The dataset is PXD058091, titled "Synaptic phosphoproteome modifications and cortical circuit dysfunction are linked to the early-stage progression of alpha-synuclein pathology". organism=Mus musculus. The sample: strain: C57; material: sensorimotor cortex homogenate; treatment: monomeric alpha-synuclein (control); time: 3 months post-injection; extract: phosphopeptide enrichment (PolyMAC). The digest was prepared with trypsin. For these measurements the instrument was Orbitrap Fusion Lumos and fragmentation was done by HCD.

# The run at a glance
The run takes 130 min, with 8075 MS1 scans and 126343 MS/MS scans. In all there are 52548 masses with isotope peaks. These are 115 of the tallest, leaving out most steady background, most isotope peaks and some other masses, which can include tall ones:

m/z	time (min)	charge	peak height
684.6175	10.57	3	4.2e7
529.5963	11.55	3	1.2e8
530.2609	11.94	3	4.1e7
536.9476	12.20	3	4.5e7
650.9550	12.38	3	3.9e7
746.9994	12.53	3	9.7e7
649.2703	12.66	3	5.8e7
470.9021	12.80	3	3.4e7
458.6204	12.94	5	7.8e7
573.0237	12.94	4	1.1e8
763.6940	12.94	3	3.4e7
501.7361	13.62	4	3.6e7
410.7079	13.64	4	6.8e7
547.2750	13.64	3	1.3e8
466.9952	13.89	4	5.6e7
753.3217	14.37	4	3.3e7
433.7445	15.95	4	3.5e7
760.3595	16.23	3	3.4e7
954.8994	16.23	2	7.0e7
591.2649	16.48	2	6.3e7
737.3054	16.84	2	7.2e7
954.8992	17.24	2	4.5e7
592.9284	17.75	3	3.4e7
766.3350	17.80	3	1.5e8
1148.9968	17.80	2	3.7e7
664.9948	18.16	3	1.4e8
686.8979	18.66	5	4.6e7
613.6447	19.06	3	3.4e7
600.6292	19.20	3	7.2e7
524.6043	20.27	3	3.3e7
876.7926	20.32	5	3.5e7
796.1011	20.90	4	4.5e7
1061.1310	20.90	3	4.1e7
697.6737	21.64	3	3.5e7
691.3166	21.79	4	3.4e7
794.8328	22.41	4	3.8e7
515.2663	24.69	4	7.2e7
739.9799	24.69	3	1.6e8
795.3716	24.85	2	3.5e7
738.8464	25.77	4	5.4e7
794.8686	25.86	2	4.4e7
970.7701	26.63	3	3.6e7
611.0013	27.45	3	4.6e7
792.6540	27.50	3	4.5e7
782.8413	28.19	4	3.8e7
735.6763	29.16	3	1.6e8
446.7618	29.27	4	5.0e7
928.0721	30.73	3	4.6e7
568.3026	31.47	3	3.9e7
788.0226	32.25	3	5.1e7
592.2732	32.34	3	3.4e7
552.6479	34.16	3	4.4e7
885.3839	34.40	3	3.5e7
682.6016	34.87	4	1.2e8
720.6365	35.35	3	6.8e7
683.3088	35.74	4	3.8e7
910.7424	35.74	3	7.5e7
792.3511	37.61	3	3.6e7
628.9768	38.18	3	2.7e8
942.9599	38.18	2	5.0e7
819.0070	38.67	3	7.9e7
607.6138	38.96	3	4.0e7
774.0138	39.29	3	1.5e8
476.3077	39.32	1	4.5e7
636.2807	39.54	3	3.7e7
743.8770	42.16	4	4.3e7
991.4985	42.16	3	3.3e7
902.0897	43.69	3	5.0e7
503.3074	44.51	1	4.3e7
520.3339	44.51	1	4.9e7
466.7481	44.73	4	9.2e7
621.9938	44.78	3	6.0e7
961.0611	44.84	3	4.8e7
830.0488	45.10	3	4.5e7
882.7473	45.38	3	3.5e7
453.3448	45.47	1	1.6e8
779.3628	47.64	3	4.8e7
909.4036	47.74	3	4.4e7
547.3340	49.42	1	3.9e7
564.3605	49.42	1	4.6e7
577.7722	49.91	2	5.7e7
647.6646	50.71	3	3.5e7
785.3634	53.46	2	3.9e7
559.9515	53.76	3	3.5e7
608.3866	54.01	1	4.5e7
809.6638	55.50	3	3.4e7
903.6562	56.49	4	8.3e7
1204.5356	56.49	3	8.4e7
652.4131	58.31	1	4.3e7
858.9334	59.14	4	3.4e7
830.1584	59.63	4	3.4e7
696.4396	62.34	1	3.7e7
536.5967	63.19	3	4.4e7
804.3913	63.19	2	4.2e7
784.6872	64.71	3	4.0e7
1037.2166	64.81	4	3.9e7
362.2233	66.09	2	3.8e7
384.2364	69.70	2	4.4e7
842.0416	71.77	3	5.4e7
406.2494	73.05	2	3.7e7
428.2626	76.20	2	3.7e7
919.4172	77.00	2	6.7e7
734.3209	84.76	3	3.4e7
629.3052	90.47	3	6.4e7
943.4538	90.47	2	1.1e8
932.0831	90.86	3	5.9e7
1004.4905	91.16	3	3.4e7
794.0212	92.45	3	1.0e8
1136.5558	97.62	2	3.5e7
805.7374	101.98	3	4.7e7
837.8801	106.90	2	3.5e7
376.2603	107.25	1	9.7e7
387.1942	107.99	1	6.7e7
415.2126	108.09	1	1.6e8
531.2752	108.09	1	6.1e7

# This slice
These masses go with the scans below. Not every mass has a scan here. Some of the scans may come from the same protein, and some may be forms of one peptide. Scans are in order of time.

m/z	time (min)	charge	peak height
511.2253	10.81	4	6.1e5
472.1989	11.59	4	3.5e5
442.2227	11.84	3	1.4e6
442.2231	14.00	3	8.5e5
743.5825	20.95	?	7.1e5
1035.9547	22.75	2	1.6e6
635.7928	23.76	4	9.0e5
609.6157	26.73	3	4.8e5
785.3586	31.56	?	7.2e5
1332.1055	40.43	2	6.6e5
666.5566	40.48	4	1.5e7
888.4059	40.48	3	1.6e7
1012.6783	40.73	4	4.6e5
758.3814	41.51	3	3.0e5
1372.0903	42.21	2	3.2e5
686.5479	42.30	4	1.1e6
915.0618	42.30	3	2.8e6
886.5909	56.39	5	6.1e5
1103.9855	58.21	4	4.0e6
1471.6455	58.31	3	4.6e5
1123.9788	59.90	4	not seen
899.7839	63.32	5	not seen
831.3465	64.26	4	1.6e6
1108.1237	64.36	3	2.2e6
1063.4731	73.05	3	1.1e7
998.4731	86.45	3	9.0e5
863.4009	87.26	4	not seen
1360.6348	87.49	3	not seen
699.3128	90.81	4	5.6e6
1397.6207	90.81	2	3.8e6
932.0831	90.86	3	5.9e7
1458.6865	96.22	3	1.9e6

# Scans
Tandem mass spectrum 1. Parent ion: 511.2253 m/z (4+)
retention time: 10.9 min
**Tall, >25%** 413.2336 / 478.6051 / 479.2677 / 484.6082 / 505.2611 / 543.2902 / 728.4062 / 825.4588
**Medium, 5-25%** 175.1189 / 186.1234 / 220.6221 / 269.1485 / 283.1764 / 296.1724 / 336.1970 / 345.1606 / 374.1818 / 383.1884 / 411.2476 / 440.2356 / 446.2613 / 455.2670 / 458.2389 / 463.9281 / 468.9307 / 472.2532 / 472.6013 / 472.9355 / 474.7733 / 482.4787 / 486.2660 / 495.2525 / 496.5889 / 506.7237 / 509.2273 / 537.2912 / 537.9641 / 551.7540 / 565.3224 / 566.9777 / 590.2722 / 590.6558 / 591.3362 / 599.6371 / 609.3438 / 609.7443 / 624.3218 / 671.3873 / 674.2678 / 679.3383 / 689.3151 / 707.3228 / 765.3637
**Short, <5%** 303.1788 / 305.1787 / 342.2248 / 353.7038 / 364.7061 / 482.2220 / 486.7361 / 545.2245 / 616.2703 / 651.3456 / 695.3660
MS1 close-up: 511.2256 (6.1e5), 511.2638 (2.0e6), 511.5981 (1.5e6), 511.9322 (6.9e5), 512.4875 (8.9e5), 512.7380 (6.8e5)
Fragment annotation: 175.1189 = y1, 220.6221 = y3++, 269.1485 = y4++, 303.1788 = y2, 383.1884 = b7-H3PO4++, 440.2356 = y3, 472.2532 = b4, 486.7361 = precursor-H3PO4++++, 506.7237 = precursor-H2O++++, 537.2912 = y4, 545.2245 = b9++, 590.2722 = y10++, 609.7443 = b10++, 624.3218 = y5, 674.2678 = b11++, 695.3660 = y6, 765.3637 = b7-H3PO4
Sequences that fit:
* RVSEHSS[Phospho]PEEEASPHQR	low, 60%
* RVSEHS[Phospho]SPEEEASPHQR	low, 40%
Positional isomers that this scan does not fully resolve.

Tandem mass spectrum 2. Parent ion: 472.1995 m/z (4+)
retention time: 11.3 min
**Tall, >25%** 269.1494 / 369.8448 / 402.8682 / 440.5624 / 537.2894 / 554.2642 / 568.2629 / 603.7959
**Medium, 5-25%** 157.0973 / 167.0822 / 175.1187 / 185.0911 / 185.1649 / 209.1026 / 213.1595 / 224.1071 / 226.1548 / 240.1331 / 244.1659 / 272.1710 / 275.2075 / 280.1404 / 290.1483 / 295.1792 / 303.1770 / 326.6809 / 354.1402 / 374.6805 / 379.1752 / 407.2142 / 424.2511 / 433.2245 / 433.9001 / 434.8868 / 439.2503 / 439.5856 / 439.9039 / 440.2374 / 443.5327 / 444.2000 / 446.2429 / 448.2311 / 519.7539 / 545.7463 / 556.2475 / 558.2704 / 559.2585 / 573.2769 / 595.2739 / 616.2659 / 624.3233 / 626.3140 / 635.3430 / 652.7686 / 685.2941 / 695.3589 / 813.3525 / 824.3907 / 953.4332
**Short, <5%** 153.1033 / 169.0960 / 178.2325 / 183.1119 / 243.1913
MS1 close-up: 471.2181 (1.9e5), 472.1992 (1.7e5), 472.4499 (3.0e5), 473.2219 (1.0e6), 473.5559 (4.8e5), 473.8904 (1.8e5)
Fragment annotation: 169.0960 = b2-H2O, 175.1187 = y1, 269.1494 = y4++, 303.1770 = y2, 354.1402 = internal SEH, 440.2374 = y3, 537.2894 = y4, 624.3233 = y5, 695.3589 = y6, 824.3907 = y7, 953.4332 = y8
Sequences that fit:
* VSEHSS[Phospho]PEEEASPHQR	moderate, 70%
* VSEHS[Phospho]SPEEEASPHQR	very low, 15%
* VS[Phospho]EHSSPEEEASPHQR	very low, 10%
Positional isomers that this scan does not fully resolve.

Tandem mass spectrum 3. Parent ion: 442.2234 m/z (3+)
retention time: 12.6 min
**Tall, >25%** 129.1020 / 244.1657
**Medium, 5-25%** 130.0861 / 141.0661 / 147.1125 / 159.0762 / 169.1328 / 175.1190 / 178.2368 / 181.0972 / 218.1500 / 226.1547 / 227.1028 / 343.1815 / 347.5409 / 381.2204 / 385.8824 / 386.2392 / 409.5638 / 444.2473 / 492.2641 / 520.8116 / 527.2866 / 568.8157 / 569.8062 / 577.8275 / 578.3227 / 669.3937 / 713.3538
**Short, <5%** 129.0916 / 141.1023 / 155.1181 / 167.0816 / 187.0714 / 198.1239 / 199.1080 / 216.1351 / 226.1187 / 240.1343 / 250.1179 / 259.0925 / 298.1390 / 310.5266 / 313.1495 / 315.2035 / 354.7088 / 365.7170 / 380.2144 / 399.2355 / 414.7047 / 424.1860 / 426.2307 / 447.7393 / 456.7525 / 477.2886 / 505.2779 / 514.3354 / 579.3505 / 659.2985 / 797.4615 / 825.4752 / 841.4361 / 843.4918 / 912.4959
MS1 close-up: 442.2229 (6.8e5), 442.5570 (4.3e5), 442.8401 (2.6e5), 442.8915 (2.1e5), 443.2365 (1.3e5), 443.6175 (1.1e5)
Fragment annotation: 129.1020 = y1-H2O, 130.0861 = y1-NH3, 147.1125 = y1, 159.0762 = a2, 187.0714 = b2, 226.1547 = y2-H2O, 240.1343 = internal AAP, 244.1657 = y2, 315.2035 = y3, 386.2392 = y4, 409.5638 = precursor-H3PO4+++, 477.2886 = y9-H2O++, 492.2641 = b10-H3PO4++, 514.3354 = y5, 520.8116 = y10-H3PO4++, 578.3227 = y11-H3PO4++, 713.3538 = b7-H3PO4, 825.4752 = y8-H2O, 841.4361 = b8-H3PO4, 843.4918 = y8
Sequences that fit:
* ADS[Phospho]KESLKAAPK	low, 55%
* ADSKES[Phospho]LKAAPK	low, 45%
Positional isomers that this scan does not fully resolve.

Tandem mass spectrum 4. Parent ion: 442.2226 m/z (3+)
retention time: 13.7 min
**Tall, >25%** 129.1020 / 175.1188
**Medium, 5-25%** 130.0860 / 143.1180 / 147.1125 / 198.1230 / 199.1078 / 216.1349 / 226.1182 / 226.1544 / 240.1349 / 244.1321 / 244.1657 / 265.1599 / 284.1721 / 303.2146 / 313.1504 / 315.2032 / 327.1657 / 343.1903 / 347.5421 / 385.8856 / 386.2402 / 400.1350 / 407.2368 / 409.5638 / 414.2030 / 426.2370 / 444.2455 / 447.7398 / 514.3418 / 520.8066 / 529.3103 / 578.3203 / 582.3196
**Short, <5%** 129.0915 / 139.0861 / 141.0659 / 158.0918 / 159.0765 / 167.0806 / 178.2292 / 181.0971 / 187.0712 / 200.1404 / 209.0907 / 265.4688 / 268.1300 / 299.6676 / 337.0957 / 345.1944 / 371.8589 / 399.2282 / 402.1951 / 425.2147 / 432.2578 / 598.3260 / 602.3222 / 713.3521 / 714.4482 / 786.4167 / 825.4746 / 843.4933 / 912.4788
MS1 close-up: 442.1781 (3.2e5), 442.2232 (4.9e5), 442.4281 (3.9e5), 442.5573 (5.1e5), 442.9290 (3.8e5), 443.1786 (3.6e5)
Fragment annotation: 129.1020 = y1-H2O, 130.0860 = y1-NH3, 147.1125 = y1, 159.0765 = a2, 187.0712 = b2, 226.1544 = y2-H2O, 240.1349 = internal AAP, 244.1657 = y2, 315.2032 = y3, 386.2402 = y4, 409.5638 = precursor-H3PO4+++, 520.8066 = y10-H3PO4++, 578.3203 = y11-H3PO4++, 713.3521 = b7-H3PO4, 714.4482 = y7, 843.4933 = y8, 912.4788 = b9-H3PO4
Sequences that fit:
* ADS[Phospho]KESLKAAPK	very high, 98%

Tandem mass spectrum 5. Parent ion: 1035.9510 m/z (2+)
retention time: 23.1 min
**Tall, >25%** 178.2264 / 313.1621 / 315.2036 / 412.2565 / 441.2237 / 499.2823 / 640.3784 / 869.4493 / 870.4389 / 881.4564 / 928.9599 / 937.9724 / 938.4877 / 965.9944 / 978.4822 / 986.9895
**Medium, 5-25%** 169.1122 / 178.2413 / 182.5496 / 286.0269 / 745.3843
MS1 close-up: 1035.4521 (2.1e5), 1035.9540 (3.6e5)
Fragment annotation: 313.1621 = b3-H3PO4, 315.2036 = y3, 412.2565 = y4, 441.2237 = b4-H3PO4, 499.2823 = y5, 869.4493 = y9
Sequences that fit:
* RSS[Phospho]QPS[Phospho]PTTVPASDSPPAK with an M+1 precursor	low, 40%
* RSS[Phospho]QPSPTT[Phospho]VPASDSPPAK with an M+1 precursor	very low, 20%
* RS[Phospho]SQPS[Phospho]PTTVPASDSPPAK with an M+1 precursor	very low, 10%
* RSS[Phospho]QPSPT[Phospho]TVPASDSPPAK with an M+1 precursor	very low, 5%
Positional isomers that this scan does not fully resolve.

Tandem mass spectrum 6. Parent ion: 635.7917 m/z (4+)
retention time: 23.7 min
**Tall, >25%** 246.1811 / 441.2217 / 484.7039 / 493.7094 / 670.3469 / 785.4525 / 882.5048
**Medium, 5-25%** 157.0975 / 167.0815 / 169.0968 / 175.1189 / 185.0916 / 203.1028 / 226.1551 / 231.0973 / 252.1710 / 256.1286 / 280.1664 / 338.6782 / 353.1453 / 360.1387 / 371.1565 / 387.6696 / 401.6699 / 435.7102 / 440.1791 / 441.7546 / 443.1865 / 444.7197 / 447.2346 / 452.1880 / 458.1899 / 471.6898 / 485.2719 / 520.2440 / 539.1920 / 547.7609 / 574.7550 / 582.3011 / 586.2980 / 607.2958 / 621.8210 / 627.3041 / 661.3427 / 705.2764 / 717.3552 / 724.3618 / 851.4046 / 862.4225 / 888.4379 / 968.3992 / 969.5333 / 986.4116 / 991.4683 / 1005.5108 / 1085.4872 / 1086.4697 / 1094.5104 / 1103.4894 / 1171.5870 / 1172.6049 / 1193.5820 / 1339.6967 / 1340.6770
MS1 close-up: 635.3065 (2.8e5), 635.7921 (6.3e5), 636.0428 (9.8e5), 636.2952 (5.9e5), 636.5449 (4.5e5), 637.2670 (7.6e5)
Fragment annotation: 157.0975 = internal SP-CO, 167.0815 = internal SP-H2O, 169.0968 = internal PA, 185.0916 = internal SP, 203.1028 = internal TT, 246.1811 = y2, 256.1286 = internal PAS, 353.1453 = b6-H3PO4++, 371.1565 = internal PASD, 401.6699 = b7-H3PO4++, 441.2217 = b4-H3PO4, 441.7546 = y8++, 447.2346 = y13+++, 452.1880 = b8-H3PO4++, 458.1899 = internal PASDS, 485.2719 = y9++, 539.1920 = b4, 586.2980 = y11++, 621.8210 = y12++, 661.3427 = y13-H2O++, 670.3469 = y13++, 705.2764 = b6-H3PO4, 785.4525 = y7, 882.5048 = y8, 969.5333 = y9, 1103.4894 = b10-H3PO4, 1171.5870 = y11, 1339.6967 = y13
Sequences that fit:
* RSS[Phospho]QPS[Phospho]PTTVPASDSPPAKQDVK	low, 55%
* RS[Phospho]SQPS[Phospho]PTTVPASDSPPAKQDVK	low, 45%
Positional isomers that this scan does not fully resolve.

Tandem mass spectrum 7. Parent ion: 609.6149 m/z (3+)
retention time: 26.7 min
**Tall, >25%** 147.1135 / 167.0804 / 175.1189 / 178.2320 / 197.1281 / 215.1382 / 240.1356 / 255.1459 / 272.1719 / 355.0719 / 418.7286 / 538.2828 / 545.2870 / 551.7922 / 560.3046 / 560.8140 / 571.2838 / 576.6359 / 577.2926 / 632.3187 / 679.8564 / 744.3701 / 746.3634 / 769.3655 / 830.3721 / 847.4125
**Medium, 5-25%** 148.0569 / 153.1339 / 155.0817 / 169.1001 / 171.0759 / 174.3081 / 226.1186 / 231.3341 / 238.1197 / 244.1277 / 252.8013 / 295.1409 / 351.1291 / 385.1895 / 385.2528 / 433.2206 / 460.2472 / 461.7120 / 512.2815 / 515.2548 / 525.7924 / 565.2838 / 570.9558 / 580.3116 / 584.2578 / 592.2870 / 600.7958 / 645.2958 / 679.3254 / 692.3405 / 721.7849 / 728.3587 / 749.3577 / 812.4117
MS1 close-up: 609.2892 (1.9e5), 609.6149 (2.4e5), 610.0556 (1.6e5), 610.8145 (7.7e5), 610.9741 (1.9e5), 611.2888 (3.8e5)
Fragment annotation: 175.1189 = y1, 255.1459 = y2-NH3, 272.1719 = y2, 385.1895 = b7-H3PO4++, 385.2528 = y3, 515.2548 = y9-H2O++, 545.2870 = y4, 632.3187 = y5, 728.3587 = y6-H2O, 746.3634 = y6, 769.3655 = b7-H3PO4, 847.4125 = y7
Sequences that fit:
* KLM[Oxidation]HSS[Phospho]SLTNSC[Carbamidomethyl]IPR	very low, 35%
* KLM[Oxidation]HS[Phospho]SSLTNSC[Carbamidomethyl]IPR	very low, 35%
* KLM[Oxidation]HSSS[Phospho]LTNSC[Carbamidomethyl]IPR	very low, 25%
Positional isomers that this scan does not fully resolve.

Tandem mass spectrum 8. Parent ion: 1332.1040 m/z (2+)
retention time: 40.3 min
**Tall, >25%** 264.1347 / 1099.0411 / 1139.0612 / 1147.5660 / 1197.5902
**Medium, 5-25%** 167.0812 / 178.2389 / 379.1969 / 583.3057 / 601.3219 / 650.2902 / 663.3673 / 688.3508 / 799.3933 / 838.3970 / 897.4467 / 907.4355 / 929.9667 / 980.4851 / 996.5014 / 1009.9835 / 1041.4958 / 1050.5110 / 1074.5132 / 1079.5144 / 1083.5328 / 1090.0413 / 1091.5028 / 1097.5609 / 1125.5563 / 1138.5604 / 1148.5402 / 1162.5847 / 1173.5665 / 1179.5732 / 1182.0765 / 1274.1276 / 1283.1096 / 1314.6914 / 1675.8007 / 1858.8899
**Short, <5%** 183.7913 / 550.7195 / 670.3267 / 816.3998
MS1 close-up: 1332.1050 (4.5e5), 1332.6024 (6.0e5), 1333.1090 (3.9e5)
Fragment annotation: 379.1969 = internal PPPS, 583.3057 = y5-H2O, 601.3219 = y5, 650.2902 = b7-H3PO4, 688.3508 = y6, 799.3933 = y7-NH3, 816.3998 = y7, 929.9667 = y17++, 1041.4958 = y20-H2O++, 1050.5110 = y20++, 1090.0413 = y21-H2O++, 1099.0411 = y21++, 1138.5604 = y22-H2O++, 1139.0612 = y22-NH3++, 1147.5660 = y22++, 1179.5732 = y10-H2O, 1182.0765 = y23-H3PO4++, 1197.5902 = y10, 1283.1096 = precursor-H3PO4++, 1858.8899 = y17
Sequences that fit:
* MAS[Phospho]PPPSGPPSAAHTPFHQSPVEEK	high, 85%

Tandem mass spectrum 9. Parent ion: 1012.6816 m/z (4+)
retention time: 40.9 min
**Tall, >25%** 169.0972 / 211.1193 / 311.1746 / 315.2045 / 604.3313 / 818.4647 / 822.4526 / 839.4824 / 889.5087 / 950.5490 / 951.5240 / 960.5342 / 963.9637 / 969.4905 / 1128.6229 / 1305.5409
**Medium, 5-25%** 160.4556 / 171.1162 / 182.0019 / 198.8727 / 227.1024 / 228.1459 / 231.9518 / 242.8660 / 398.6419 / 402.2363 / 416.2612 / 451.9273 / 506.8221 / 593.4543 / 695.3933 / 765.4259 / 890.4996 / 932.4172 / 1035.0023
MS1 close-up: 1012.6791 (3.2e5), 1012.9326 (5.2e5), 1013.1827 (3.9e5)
Fragment annotation: 169.0972 = internal PA, 211.1193 = b2-NH3, 227.1024 = internal PE, 228.1459 = b2, 311.1746 = internal PAAA, 315.2045 = y3, 402.2363 = y4, 604.3313 = y6, 765.4259 = b8, 818.4647 = y8, 822.4526 = b9, 889.5087 = y9, 950.5490 = b10, 960.5342 = y10, 1128.6229 = y12
Sequences that fit:
* ARPVAAQAGKPEAKS[Phospho]S[Phospho]EES[Phospho]ESDSGET[Phospho]PAAATLTTSPAK	very low, 15%
* ARPVAAQAGKPEAKS[Phospho]S[Phospho]EESES[Phospho]DSGET[Phospho]PAAATLTTSPAK	very low, 15%
* ARPVAAQAGKPEAKSS[Phospho]EES[Phospho]ES[Phospho]DSGET[Phospho]PAAATLTTSPAK	very low, 15%
* ARPVAAQAGKPEAKS[Phospho]SEES[Phospho]ES[Phospho]DSGET[Phospho]PAAATLTTSPAK	very low, 15%
Positional isomers that this scan does not fully resolve.

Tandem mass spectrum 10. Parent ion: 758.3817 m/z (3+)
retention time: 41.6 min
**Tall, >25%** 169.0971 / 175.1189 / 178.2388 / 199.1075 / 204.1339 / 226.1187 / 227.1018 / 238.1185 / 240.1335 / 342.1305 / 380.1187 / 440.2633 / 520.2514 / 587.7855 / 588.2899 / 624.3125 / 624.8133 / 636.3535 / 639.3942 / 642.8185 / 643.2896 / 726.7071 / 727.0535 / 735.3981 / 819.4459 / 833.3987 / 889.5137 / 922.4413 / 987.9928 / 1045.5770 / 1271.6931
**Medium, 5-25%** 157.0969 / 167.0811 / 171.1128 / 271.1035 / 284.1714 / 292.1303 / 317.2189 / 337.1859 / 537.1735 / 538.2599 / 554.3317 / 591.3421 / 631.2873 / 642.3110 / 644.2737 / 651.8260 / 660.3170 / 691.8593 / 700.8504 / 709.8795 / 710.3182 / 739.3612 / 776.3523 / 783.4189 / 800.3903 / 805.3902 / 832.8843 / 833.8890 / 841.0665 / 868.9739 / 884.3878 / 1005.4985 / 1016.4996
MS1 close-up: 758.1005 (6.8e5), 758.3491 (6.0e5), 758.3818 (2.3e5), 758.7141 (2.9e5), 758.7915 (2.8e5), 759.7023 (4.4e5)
Fragment annotation: 271.1035 = b3-H3PO4, 537.1735 = b5, 538.2599 = b6-H3PO4, 591.3421 = y5, 636.3535 = y12++, 735.3981 = y14++, 819.4459 = y16++, 868.9739 = y17++, 889.5137 = y8, 1271.6931 = y12
Sequences that fit:
* NSS[Phospho]PAVPAPTPEGVQAVNTTKK	low, 60%
* NS[Phospho]SPAVPAPTPEGVQAVNTTKK	very low, 25%
Positional isomers that this scan does not fully resolve.

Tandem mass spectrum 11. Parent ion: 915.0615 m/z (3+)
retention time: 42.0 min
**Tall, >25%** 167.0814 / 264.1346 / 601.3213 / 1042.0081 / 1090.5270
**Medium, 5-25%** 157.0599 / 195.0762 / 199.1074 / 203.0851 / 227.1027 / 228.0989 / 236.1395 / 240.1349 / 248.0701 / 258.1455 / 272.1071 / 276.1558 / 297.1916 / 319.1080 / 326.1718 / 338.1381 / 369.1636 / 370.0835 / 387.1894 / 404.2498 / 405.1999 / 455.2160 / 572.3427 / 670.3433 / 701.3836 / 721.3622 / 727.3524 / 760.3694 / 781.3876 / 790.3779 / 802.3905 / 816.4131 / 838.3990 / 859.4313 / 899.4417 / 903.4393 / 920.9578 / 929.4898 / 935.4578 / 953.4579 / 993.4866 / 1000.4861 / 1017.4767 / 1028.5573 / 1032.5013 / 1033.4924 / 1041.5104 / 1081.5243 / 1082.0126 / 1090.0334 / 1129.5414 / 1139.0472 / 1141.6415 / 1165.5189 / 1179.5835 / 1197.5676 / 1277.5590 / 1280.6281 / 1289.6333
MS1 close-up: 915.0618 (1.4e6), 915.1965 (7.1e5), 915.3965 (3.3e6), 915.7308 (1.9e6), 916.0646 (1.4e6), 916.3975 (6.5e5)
Fragment annotation: 203.0851 = b2, 258.1455 = y2-H2O, 272.1071 = b3-H3PO4, 276.1558 = y2, 326.1718 = internal PVE, 369.1636 = b4-H3PO4, 370.0835 = b3, 387.1894 = y3-H2O, 405.1999 = y3, 455.2160 = internal PVEE, 601.3213 = y5, 670.3433 = y6-H3PO4, 920.9578 = y17-H3PO4++, 935.4578 = y8-H3PO4, 1041.5104 = y20-H3PO4++, 1042.0081 = y20-H3PO4++ isotope, 1090.0334 = y21-H3PO4++, 1090.5270 = y21-H3PO4++ isotope, 1179.5835 = y10-H3PO4, 1277.5590 = y10, 1280.6281 = y11-H3PO4
Sequences that fit:
* MAS[Phospho]PPPSGPPSAAHTPFHQS[Phospho]PVEEK	very high, 98%

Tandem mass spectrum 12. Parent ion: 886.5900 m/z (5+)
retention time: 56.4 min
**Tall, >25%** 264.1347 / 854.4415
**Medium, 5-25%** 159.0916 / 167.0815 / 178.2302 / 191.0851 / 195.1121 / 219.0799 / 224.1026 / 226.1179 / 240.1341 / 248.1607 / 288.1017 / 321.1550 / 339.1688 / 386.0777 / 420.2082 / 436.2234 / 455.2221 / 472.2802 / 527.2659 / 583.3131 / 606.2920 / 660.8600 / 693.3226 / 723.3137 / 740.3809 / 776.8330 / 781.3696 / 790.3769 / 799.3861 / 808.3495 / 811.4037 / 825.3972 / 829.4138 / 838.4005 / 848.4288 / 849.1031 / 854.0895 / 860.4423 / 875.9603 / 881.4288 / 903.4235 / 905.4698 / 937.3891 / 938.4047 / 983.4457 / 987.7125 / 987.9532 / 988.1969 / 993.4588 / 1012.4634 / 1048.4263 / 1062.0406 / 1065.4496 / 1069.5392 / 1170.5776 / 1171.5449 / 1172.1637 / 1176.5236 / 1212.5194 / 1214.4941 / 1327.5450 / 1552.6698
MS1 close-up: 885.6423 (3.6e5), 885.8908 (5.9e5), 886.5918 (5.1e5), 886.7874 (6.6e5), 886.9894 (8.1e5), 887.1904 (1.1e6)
Fragment annotation: 159.0916 = Imm-W, 191.0851 = a2, 219.0799 = b2, 248.1607 = y2, 288.1017 = b3-H3PO4, 339.1688 = internal PPSG, 386.0777 = b3, 420.2082 = y4, 583.3131 = internal PVEEK, 606.2920 = y5, 693.3226 = y6, 723.3137 = b8-H3PO4, 776.8330 = y13++, 808.3495 = y7, 937.3891 = y8, 1048.4263 = y9-NH3, 1065.4496 = y9, 1212.5194 = y10, 1327.5450 = y11, 1552.6698 = y13
Sequences that fit:
* M[Oxidation]AS[Phospho]PPPSGPPSAAHTPFHQSPVEEKSEPQDFQEDSWGDTK	high, 85%

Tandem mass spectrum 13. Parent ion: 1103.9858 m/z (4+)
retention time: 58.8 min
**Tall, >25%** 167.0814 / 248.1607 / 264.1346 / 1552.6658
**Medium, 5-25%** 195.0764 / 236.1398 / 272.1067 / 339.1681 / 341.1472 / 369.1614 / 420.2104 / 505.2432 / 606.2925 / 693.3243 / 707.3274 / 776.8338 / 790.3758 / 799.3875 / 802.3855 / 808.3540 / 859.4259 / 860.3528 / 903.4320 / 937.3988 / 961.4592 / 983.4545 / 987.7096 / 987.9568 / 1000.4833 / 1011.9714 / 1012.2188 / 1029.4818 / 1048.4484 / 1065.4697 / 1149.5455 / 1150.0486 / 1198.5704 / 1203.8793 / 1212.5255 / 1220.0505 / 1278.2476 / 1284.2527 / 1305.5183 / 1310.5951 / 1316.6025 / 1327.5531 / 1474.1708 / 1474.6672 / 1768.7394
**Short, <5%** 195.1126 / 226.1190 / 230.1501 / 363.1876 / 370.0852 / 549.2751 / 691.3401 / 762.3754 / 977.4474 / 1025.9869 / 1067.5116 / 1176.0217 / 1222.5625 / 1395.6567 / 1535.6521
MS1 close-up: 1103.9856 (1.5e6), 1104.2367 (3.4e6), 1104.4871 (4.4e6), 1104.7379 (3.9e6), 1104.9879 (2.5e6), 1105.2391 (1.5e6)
Relative to scan 12, the neutral mass is about 16.00 Da lighter. The peaks in common include that scan's y5, y6, y7, y8, y10, y11, y13 and y13++. Moved by the same mass: that scan's b3 to 370.0852.
Fragment annotation: 230.1501 = y2-H2O, 248.1607 = y2, 272.1067 = b3-H3PO4, 339.1681 = internal PPSG, 341.1472 = internal PQD, 363.1876 = y3, 369.1614 = b4-H3PO4, 370.0852 = b3, 420.2104 = y4, 606.2925 = y5, 693.3243 = y6, 707.3274 = b8-H3PO4, 776.8338 = y13++, 808.3540 = y7, 937.3988 = y8, 1176.0217 = y20++, 1212.5255 = y10, 1222.5625 = y33+++, 1327.5531 = y11, 1474.1708 = y25++, 1474.6672 = y25++ isotope, 1535.6521 = y13-NH3, 1552.6658 = y13, 1768.7394 = y15
Sequences that fit:
* MAS[Phospho]PPPSGPPSAAHTPFHQSPVEEKSEPQDFQEDSWGDTK	high, 85%

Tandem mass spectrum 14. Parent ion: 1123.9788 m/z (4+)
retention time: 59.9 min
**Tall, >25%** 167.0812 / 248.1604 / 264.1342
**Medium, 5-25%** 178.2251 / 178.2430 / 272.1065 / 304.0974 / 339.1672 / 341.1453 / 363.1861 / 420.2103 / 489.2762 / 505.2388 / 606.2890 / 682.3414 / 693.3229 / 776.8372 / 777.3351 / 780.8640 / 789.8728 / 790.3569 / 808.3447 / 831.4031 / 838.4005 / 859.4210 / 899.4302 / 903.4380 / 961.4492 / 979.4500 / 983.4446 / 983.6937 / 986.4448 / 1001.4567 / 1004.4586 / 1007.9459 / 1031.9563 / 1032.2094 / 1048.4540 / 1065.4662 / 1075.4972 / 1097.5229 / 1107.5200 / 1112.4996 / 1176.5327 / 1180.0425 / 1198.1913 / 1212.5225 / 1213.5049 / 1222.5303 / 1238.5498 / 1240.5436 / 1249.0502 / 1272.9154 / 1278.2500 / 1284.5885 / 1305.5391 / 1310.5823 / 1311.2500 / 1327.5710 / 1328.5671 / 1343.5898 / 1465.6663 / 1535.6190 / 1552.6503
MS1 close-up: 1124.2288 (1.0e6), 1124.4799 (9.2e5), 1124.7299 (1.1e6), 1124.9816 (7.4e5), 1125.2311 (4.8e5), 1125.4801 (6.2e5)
Fragment annotation: 248.1604 = y2, 272.1065 = b3-H3PO4, 339.1672 = internal PPSG, 341.1453 = internal PQD, 363.1861 = y3, 420.2103 = y4, 606.2890 = y5, 693.3229 = y6, 776.8372 = y13++, 777.3351 = y13++ isotope, 808.3447 = y7, 1065.4662 = y9, 1212.5225 = y10, 1310.5823 = y35+++, 1465.6663 = b16-H3PO4, 1535.6190 = y13-NH3, 1552.6503 = y13
Sequences that fit:
* MAS[Phospho]PPPSGPPSAAHTPFHQS[Phospho]PVEEKSEPQDFQEDSWGDTK	very low, 25%
* MAS[Phospho]PPPSGPPSAAHT[Phospho]PFHQSPVEEKSEPQDFQEDSWGDTK	very low, 10%
* MAS[Phospho]PPPSGPPSAAHTPFHQSPVEEKS[Phospho]EPQDFQEDSWGDTK	very low, 10%
* MASPPPSGPPSAAHT[Phospho]PFHQS[Phospho]PVEEKSEPQDFQEDSWGDTK	very low, 5%
Positional isomers that this scan does not fully resolve.

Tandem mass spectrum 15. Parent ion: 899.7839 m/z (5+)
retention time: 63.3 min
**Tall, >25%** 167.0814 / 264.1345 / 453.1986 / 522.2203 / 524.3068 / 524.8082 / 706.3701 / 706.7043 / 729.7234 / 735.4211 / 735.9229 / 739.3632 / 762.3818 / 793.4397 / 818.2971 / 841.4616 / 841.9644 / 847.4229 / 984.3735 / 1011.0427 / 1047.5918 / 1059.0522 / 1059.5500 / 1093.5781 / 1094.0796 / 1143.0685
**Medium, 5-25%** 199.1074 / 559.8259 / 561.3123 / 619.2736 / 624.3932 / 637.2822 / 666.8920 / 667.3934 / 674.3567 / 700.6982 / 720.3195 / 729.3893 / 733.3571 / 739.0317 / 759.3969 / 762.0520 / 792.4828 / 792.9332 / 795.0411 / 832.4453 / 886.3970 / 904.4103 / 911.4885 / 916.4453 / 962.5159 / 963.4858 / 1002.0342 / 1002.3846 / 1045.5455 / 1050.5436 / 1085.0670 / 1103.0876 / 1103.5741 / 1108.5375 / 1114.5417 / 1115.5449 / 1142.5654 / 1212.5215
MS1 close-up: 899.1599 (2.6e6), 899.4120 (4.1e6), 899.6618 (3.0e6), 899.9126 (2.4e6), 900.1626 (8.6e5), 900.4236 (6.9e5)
Fragment annotation: 733.3571 = b16-H3PO4++, 1212.5215 = y10
Sequences that fit:
* MASPPPSGPPSAAHT[Phospho]PFHQS[Phospho]PVEEKSEPQDFQEDSWGDTK with an M+2 precursor	very low, 10%
* MAS[Phospho]PPPSGPPSAAHTPFHQS[Phospho]PVEEKSEPQDFQEDSWGDTK with an M+2 precursor	very low, 5%
* MASPPPSGPPSAAHTPFHQS[Phospho]PVEEKS[Phospho]EPQDFQEDSWGDTK with an M+2 precursor	very low, 5%
Positional isomers that this scan does not fully resolve.

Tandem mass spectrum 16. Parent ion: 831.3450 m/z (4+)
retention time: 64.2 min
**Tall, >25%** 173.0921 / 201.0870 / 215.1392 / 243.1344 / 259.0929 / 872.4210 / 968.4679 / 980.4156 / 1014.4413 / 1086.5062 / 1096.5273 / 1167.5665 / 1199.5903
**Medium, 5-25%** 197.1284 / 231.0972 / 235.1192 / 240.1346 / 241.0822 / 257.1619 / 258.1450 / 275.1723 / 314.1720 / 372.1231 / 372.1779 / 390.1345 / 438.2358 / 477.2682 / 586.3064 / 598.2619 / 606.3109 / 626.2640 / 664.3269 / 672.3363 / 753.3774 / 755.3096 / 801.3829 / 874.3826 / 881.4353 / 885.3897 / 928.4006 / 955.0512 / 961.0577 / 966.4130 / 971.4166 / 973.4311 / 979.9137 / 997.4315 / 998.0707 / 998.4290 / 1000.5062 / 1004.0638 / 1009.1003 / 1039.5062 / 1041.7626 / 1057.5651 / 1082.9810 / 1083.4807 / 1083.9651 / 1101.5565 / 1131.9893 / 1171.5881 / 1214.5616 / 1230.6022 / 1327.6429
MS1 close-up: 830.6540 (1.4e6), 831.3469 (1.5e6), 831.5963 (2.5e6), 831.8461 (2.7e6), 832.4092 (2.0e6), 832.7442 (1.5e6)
Fragment annotation: 173.0921 = a2, 201.0870 = b2, 257.1619 = y2-H2O, 258.1450 = y2-NH3, 275.1723 = y2, 314.1720 = b3, 372.1231 = internal EEM-H2O, 372.1779 = internal ELE, 390.1345 = internal EEM, 438.2358 = y3, 672.3363 = y5, 801.3829 = y6, 872.4210 = y7, 1000.5062 = y8, 1014.4413 = y17-H3PO4++, 1082.9810 = y18-H3PO4++, 1083.4807 = y18-H3PO4++ isotope, 1101.5565 = y9, 1230.6022 = y10
Sequences that fit:
* AELEEMEEVHPS[Phospho]DEEEEETKAESFYQK	high, 90%
Likely co-fragmented peptide: LSELDDRADALQAGASQFETSAAK, 3+, precursor 832.08. Ions: 477.2682 = y5, 606.3109 = y6, 753.3774 = y7, 881.4353 = y8, 968.4679 = y9, 1039.5062 = y10, 1086.5062 = b10, 1096.5273 = y11, 1167.5665 = y12, 1199.5903 = b11, 1327.6429 = b12

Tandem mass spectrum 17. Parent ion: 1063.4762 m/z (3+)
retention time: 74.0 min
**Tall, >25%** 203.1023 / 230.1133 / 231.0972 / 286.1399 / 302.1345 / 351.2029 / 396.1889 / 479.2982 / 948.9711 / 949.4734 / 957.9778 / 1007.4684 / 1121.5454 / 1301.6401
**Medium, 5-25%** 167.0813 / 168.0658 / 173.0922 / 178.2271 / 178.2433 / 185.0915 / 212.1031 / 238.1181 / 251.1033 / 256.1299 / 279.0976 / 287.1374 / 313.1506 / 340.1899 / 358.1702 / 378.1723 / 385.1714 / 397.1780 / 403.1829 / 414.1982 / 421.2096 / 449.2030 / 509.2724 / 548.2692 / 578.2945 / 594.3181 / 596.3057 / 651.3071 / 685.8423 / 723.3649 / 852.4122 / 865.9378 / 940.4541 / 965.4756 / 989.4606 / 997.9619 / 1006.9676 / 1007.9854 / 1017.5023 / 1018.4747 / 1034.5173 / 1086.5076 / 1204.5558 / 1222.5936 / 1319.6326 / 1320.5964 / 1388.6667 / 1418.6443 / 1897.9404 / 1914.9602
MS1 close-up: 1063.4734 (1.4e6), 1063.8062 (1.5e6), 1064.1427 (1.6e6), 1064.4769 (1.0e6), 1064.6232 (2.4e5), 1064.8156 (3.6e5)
Fragment annotation: 203.1023 = a2, 212.1031 = internal AGT-H2O, 230.1133 = internal AGT, 231.0972 = b2, 238.1181 = internal PSA-H2O, 256.1299 = internal PSA, 286.1399 = internal GLD, 287.1374 = internal TQG, 302.1345 = b3, 313.1506 = internal PSAG, 351.2029 = y3, 358.1702 = internal ATQG, 385.1714 = b4-H2O, 403.1829 = b4, 414.1982 = internal QGLD, 449.2030 = internal GLDY, 479.2982 = y4, 594.3181 = y5, 723.3649 = y6, 852.4122 = y7, 1006.9676 = y19-H3PO4++, 1007.4684 = y19-H3PO4++ isotope, 1034.5173 = y9-H3PO4, 1121.5454 = y10-H3PO4, 1222.5936 = y11-H3PO4, 1319.6326 = y12-H3PO4
Sequences that fit:
* TEATQGLDYVPSAGTIS[Phospho]PTSS[Phospho]LEEDKGFK	moderate, 65%
* TEATQGLDYVPSAGTIS[Phospho]PTS[Phospho]SLEEDKGFK	very low, 15%
* TEATQGLDYVPS[Phospho]AGTISPTSS[Phospho]LEEDKGFK	very low, 10%
* TEATQGLDYVPSAGT[Phospho]ISPTSS[Phospho]LEEDKGFK	very low, 5%
Positional isomers that this scan does not fully resolve.

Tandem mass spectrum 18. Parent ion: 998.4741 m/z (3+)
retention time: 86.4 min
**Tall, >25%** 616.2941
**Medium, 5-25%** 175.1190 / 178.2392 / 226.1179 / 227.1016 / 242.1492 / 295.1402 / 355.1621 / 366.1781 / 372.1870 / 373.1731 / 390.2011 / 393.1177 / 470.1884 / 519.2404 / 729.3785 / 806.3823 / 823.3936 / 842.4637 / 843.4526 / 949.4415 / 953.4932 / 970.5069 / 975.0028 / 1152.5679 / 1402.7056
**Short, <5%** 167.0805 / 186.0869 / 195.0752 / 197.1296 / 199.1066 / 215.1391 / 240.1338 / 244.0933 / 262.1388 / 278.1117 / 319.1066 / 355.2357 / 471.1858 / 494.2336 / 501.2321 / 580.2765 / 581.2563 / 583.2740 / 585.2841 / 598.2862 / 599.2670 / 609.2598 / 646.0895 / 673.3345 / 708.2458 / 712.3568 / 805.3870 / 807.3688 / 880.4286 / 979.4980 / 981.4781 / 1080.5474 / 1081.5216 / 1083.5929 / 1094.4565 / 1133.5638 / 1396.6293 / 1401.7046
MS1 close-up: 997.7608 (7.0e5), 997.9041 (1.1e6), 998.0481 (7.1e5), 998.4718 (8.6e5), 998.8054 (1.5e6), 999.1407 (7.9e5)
Fragment annotation: 167.0805 = b2-H3PO4, 186.0869 = internal GQ, 197.1296 = internal TL-H2O, 199.1066 = internal PE-CO, 215.1391 = internal TL, 226.1179 = internal PQ, 227.1016 = internal PE, 242.1492 = internal IQ, 244.0933 = internal QD, 262.1388 = y2, 295.1402 = b3-H3PO4, 319.1066 = internal TGC[Carbamidomethyl], 355.1621 = internal PEQ, 355.2357 = internal IQL, 366.1781 = b4-H3PO4, 372.1870 = y3-H2O, 373.1731 = y3-NH3, 390.2011 = y3, 393.1177 = b3, 470.1884 = internal PEQD, 494.2336 = b5-H3PO4, 501.2321 = y4-H2O, 519.2404 = y4, 598.2862 = y5-H2O, 599.2670 = y5-NH3, 609.2598 = b6-H3PO4, 616.2941 = y5, 712.3568 = y6-NH3, 729.3785 = y6, 823.3936 = b8-H3PO4, 842.4637 = y7, 953.4932 = y8-NH3, 1083.5929 = y9, 1401.7046 = y12, 1402.7056 = y12 isotope
Sequences that fit:
* S[Phospho]PQAQDTLGSLAGGQTGC[Carbamidomethyl]TIQLLPEQDK	very high, 99%

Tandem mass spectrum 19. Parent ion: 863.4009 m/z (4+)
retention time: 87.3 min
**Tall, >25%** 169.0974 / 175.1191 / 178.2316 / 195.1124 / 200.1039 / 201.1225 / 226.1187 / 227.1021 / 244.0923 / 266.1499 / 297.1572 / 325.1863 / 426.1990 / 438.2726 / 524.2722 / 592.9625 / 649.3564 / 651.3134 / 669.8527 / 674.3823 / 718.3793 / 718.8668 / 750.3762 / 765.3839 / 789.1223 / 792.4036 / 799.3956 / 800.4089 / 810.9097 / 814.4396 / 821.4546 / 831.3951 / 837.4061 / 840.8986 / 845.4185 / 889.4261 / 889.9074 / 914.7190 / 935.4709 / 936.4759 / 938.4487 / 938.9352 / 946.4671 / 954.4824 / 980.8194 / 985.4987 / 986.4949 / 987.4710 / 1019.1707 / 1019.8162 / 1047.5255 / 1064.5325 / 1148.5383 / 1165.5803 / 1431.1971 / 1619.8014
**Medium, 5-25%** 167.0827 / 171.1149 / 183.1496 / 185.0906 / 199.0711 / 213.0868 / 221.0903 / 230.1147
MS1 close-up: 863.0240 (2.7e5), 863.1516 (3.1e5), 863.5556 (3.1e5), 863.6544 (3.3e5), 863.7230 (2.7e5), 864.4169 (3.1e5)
Fragment annotation: 175.1191 = y1, 200.1039 = b3, 230.1147 = internal AAS, 266.1499 = internal APP, 297.1572 = b4, 674.3823 = y5, 821.4546 = y6, 936.4759 = y7, 1047.5255 = y8-NH3, 1064.5325 = y8, 1148.5383 = y9-NH3, 1165.5803 = y9, 1431.1971 = y25-H3PO4++, 1619.8014 = y13
Sequences that fit:
* GAAPPPAASGHRELALS[Phospho]S[Phospho]PEDLTQDFEELKR with an M+1 precursor	low, 50%
* GAAPPPAAS[Phospho]GHRELALSS[Phospho]PEDLTQDFEELKR with an M+1 precursor	very low, 25%
* GAAPPPAAS[Phospho]GHRELALS[Phospho]SPEDLTQDFEELKR with an M+1 precursor	very low, 10%
Positional isomers that this scan does not fully resolve.

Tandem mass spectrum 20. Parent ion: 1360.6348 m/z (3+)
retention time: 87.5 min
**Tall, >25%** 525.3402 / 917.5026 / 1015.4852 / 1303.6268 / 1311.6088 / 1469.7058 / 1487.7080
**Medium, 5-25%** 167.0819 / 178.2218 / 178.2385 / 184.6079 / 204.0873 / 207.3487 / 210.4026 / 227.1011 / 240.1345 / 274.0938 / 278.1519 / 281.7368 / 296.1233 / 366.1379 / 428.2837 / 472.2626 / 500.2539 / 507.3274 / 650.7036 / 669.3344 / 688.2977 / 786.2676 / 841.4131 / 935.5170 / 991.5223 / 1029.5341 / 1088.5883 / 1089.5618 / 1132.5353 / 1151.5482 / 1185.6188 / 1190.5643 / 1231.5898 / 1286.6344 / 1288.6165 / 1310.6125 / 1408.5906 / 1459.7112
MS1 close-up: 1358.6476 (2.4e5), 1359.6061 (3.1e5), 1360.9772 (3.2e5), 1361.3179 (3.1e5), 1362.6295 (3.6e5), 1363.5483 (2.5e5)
Fragment annotation: 227.1011 = internal EP, 428.2837 = y4, 500.2539 = internal PMSAL, 525.3402 = y5, 841.4131 = b16++, 917.5026 = y9-H3PO4, 1015.4852 = y9, 1151.5482 = b22++, 1303.6268 = b12, 1310.6125 = y12-H3PO4, 1311.6088 = y12-H3PO4 isotope, 1408.5906 = y12, 1459.7112 = a14, 1469.7058 = b14-H2O, 1487.7080 = b14
Sequences that fit:
* IPQEPRPSPEGDPSPPPPPTPMSALVPDT[Phospho]PPDT[Phospho]PPALK	low, 55%

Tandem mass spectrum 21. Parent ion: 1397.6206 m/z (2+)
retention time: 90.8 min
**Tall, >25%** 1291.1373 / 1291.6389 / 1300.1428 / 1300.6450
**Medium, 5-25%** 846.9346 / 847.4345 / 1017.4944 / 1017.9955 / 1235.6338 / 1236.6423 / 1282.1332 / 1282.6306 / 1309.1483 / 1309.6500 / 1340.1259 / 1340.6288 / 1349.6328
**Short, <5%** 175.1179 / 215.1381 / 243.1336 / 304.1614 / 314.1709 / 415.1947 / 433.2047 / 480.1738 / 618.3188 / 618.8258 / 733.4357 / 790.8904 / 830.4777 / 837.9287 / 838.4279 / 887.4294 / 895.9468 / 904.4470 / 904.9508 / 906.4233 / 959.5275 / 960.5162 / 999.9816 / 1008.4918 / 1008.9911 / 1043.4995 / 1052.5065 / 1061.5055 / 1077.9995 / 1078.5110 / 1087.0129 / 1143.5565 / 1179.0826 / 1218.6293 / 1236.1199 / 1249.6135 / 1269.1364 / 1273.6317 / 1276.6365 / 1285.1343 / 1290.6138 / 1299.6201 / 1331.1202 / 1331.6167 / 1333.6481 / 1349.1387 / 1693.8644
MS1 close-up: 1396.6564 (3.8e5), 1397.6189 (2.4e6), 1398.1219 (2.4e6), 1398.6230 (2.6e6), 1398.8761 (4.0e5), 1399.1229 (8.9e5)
Fragment annotation: 175.1179 = y1, 215.1381 = a2, 243.1336 = b2, 304.1614 = y2, 314.1709 = b3, 415.1947 = y3-H2O, 433.2047 = y3, 830.4777 = y6, 837.9287 = y13-H2O++, 838.4279 = y13-NH3++, 846.9346 = y13++, 904.4470 = y14++, 959.5275 = y7, 1008.4918 = y16-H2O++, 1008.9911 = y16-NH3++, 1017.4944 = y16++, 1218.6293 = y9-NH3, 1235.6338 = y9, 1236.6423 = y9 isotope, 1333.6481 = y10-NH3
Sequences that fit:
* ELALS[Phospho]S[Phospho]PEDLTQDFEELKREER	high, 90%

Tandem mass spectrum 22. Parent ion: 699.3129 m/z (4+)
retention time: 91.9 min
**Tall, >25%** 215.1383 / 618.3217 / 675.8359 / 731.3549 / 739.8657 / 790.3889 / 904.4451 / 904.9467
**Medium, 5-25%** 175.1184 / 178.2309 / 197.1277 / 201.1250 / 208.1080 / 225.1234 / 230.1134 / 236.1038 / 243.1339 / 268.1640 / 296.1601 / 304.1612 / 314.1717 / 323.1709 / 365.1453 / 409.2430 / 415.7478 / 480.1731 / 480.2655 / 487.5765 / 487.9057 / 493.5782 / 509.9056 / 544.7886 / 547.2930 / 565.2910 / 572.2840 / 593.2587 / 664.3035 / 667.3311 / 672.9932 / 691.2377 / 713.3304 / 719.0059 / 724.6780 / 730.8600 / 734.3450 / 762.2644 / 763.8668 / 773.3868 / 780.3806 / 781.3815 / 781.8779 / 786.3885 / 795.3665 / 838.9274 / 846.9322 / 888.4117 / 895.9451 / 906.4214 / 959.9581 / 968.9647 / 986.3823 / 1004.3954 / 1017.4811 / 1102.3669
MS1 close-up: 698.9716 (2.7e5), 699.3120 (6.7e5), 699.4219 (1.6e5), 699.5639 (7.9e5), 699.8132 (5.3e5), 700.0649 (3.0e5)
Same neutral mass as scan 21, in a different charge state. Recurring here: that scan's b2, b3, y1, y2, y13++ and y14++.
Fragment annotation: 175.1184 = y1, 215.1383 = a2, 225.1234 = b2-H2O, 230.1134 = internal TQ, 243.1339 = b2, 296.1601 = b3-H2O, 304.1612 = y2, 314.1717 = b3, 409.2430 = b4-H2O, 415.7478 = y6++, 480.2655 = y7++, 493.5782 = y11+++, 544.7886 = y8++, 572.2840 = y4-NH3, 618.3217 = y9++, 675.8359 = y10++, 730.8600 = y11-H2O++, 731.3549 = y11-NH3++, 739.8657 = y11++, 781.3815 = y12-H2O++, 781.8779 = y12-NH3++, 790.3889 = y12++, 846.9322 = y13++, 904.4451 = y14++, 904.9467 = y14++ isotope, 959.9581 = y15-H2O++, 968.9647 = y15++, 1004.3954 = b9-H3PO4, 1102.3669 = b9
Sequences that fit:
* ELALS[Phospho]S[Phospho]PEDLTQDFEELKREER	very high, 99%

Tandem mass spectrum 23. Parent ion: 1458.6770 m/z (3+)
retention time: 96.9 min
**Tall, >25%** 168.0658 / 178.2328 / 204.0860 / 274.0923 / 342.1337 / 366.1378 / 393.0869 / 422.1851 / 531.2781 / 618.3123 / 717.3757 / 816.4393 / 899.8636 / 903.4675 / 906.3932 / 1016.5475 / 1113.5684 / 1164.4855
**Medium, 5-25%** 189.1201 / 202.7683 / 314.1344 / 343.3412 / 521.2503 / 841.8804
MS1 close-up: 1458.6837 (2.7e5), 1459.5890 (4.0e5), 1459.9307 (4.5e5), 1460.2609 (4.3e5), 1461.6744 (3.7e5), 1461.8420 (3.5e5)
Fragment annotation: 314.1344 = internal PDT, 342.1337 = b3-NH3, 531.2781 = y5, 618.3123 = y6, 717.3757 = y7, 816.4393 = y8, 903.4675 = y9, 1016.5475 = y10
Sequences that fit:
* TQEPAEPQKDELLGFTDQSFS[Phospho]PEDAESLSVLSVVSPDTAK with an M+2 precursor	very low, 15%
* TQEPAEPQKDELLGFTDQSFSPEDAESLS[Phospho]VLSVVSPDTAK with an M+2 precursor	very low, 15%
* T[Phospho]Q[Deamidated]EPAEPQKDELLGFTDQSFSPEDAESLSVLSVVSPDTAK with an M+1 precursor	very low, 10%
* TQEPAEPQKDELLGFTDQSFSPEDAES[Phospho]LSVLSVVSPDTAK with an M+2 precursor	very low, 10%

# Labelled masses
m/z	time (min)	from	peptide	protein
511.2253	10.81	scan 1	RVSEHSS[Phospho]PEEEASPHQR (site uncertain)	Ppp1r1b
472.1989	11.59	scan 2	VSEHSS[Phospho]PEEEASPHQR (site uncertain)	Ppp1r1b
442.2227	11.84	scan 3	ADS[Phospho]KESLKAAPK (site uncertain)	Map1a
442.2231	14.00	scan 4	ADS[Phospho]KESLKAAPK	Map1a
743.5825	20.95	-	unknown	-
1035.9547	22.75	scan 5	RSS[Phospho]QPS[Phospho]PTTVPASDSPPAK with an M+1 precursor (only a guess)	Map7d1, if the peptide is right
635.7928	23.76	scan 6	RSS[Phospho]QPS[Phospho]PTTVPASDSPPAKQDVK (site uncertain)	Map7d1
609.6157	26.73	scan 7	KLM[Oxidation]HSS[Phospho]SLTNSC[Carbamidomethyl]IPR (site uncertain)	Pde4d
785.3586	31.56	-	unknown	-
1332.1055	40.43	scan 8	MAS[Phospho]PPPSGPPSAAHTPFHQSPVEEK	Map1a
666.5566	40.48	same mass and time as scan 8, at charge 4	MAS[Phospho]PPPSGPPSAAHTPFHQSPVEEK	Map1a
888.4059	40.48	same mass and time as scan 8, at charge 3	MAS[Phospho]PPPSGPPSAAHTPFHQSPVEEK	Map1a
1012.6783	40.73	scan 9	ARPVAAQAGKPEAKS[Phospho]S[Phospho]EES[Phospho]ESDSGET[Phospho]PAAATLTTSPAK (only a guess)	Tcof1, if the peptide is right
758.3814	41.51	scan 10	NSS[Phospho]PAVPAPTPEGVQAVNTTKK (site uncertain)	Tcof1
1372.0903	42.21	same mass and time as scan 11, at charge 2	MAS[Phospho]PPPSGPPSAAHTPFHQS[Phospho]PVEEK	Map1a
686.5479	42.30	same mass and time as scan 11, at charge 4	MAS[Phospho]PPPSGPPSAAHTPFHQS[Phospho]PVEEK	Map1a
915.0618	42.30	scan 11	MAS[Phospho]PPPSGPPSAAHTPFHQS[Phospho]PVEEK	Map1a
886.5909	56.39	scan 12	M[Oxidation]AS[Phospho]PPPSGPPSAAHTPFHQSPVEEKSEPQDFQEDSWGDTK	Map1a
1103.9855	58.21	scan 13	MAS[Phospho]PPPSGPPSAAHTPFHQSPVEEKSEPQDFQEDSWGDTK	Map1a
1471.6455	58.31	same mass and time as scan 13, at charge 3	MAS[Phospho]PPPSGPPSAAHTPFHQSPVEEKSEPQDFQEDSWGDTK	Map1a
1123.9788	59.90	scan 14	MAS[Phospho]PPPSGPPSAAHTPFHQS[Phospho]PVEEKSEPQDFQEDSWGDTK (only a guess)	Map1a, if the peptide is right
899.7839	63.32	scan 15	MASPPPSGPPSAAHT[Phospho]PFHQS[Phospho]PVEEKSEPQDFQEDSWGDTK with an M+2 precursor (only a guess)	Map1a, if the peptide is right
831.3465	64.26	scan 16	AELEEMEEVHPS[Phospho]DEEEEETKAESFYQK	Map1a
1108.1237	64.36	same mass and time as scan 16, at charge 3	AELEEMEEVHPS[Phospho]DEEEEETKAESFYQK	Map1a
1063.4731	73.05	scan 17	TEATQGLDYVPSAGTIS[Phospho]PTSS[Phospho]LEEDKGFK (site uncertain)	Map1a
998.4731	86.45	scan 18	S[Phospho]PQAQDTLGSLAGGQTGC[Carbamidomethyl]TIQLLPEQDK	Map1a
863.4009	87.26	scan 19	GAAPPPAASGHRELALS[Phospho]S[Phospho]PEDLTQDFEELKR with an M+1 precursor (site uncertain)	Map1a
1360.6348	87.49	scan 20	IPQEPRPSPEGDPSPPPPPTPMSALVPDT[Phospho]PPDT[Phospho]PPALK (uncertain)	Map7d1, if the peptide is right
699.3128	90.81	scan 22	ELALS[Phospho]S[Phospho]PEDLTQDFEELKREER	Map1a
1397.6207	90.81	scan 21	ELALS[Phospho]S[Phospho]PEDLTQDFEELKREER	Map1a
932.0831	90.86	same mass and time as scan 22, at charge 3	ELALS[Phospho]S[Phospho]PEDLTQDFEELKREER	Map1a
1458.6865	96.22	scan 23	TQEPAEPQKDELLGFTDQSFS[Phospho]PEDAESLSVLSVVSPDTAK with an M+2 precursor (only a guess)	Map1a, if the peptide is right

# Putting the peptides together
- Scans 1 and 2: 2 peptides of Protein phosphatase 1 regulatory subunit 1B (Ppp1r1b, Q60829). These scans cover residues 40-56 of its 194 residues.
- Scans 3, 4, 8, 11, 12, 13, 16, 17, 18, 19, 21 and 22: 8 peptides of Microtubule-associated protein 1A (Map1a, Q9QYR6). These scans cover residues 317-328, 510-543, 656-682, 879-907, 989-1028 and 1062-1089 of its 2776 residues. Scans 14, 15 and 23 may belong here too.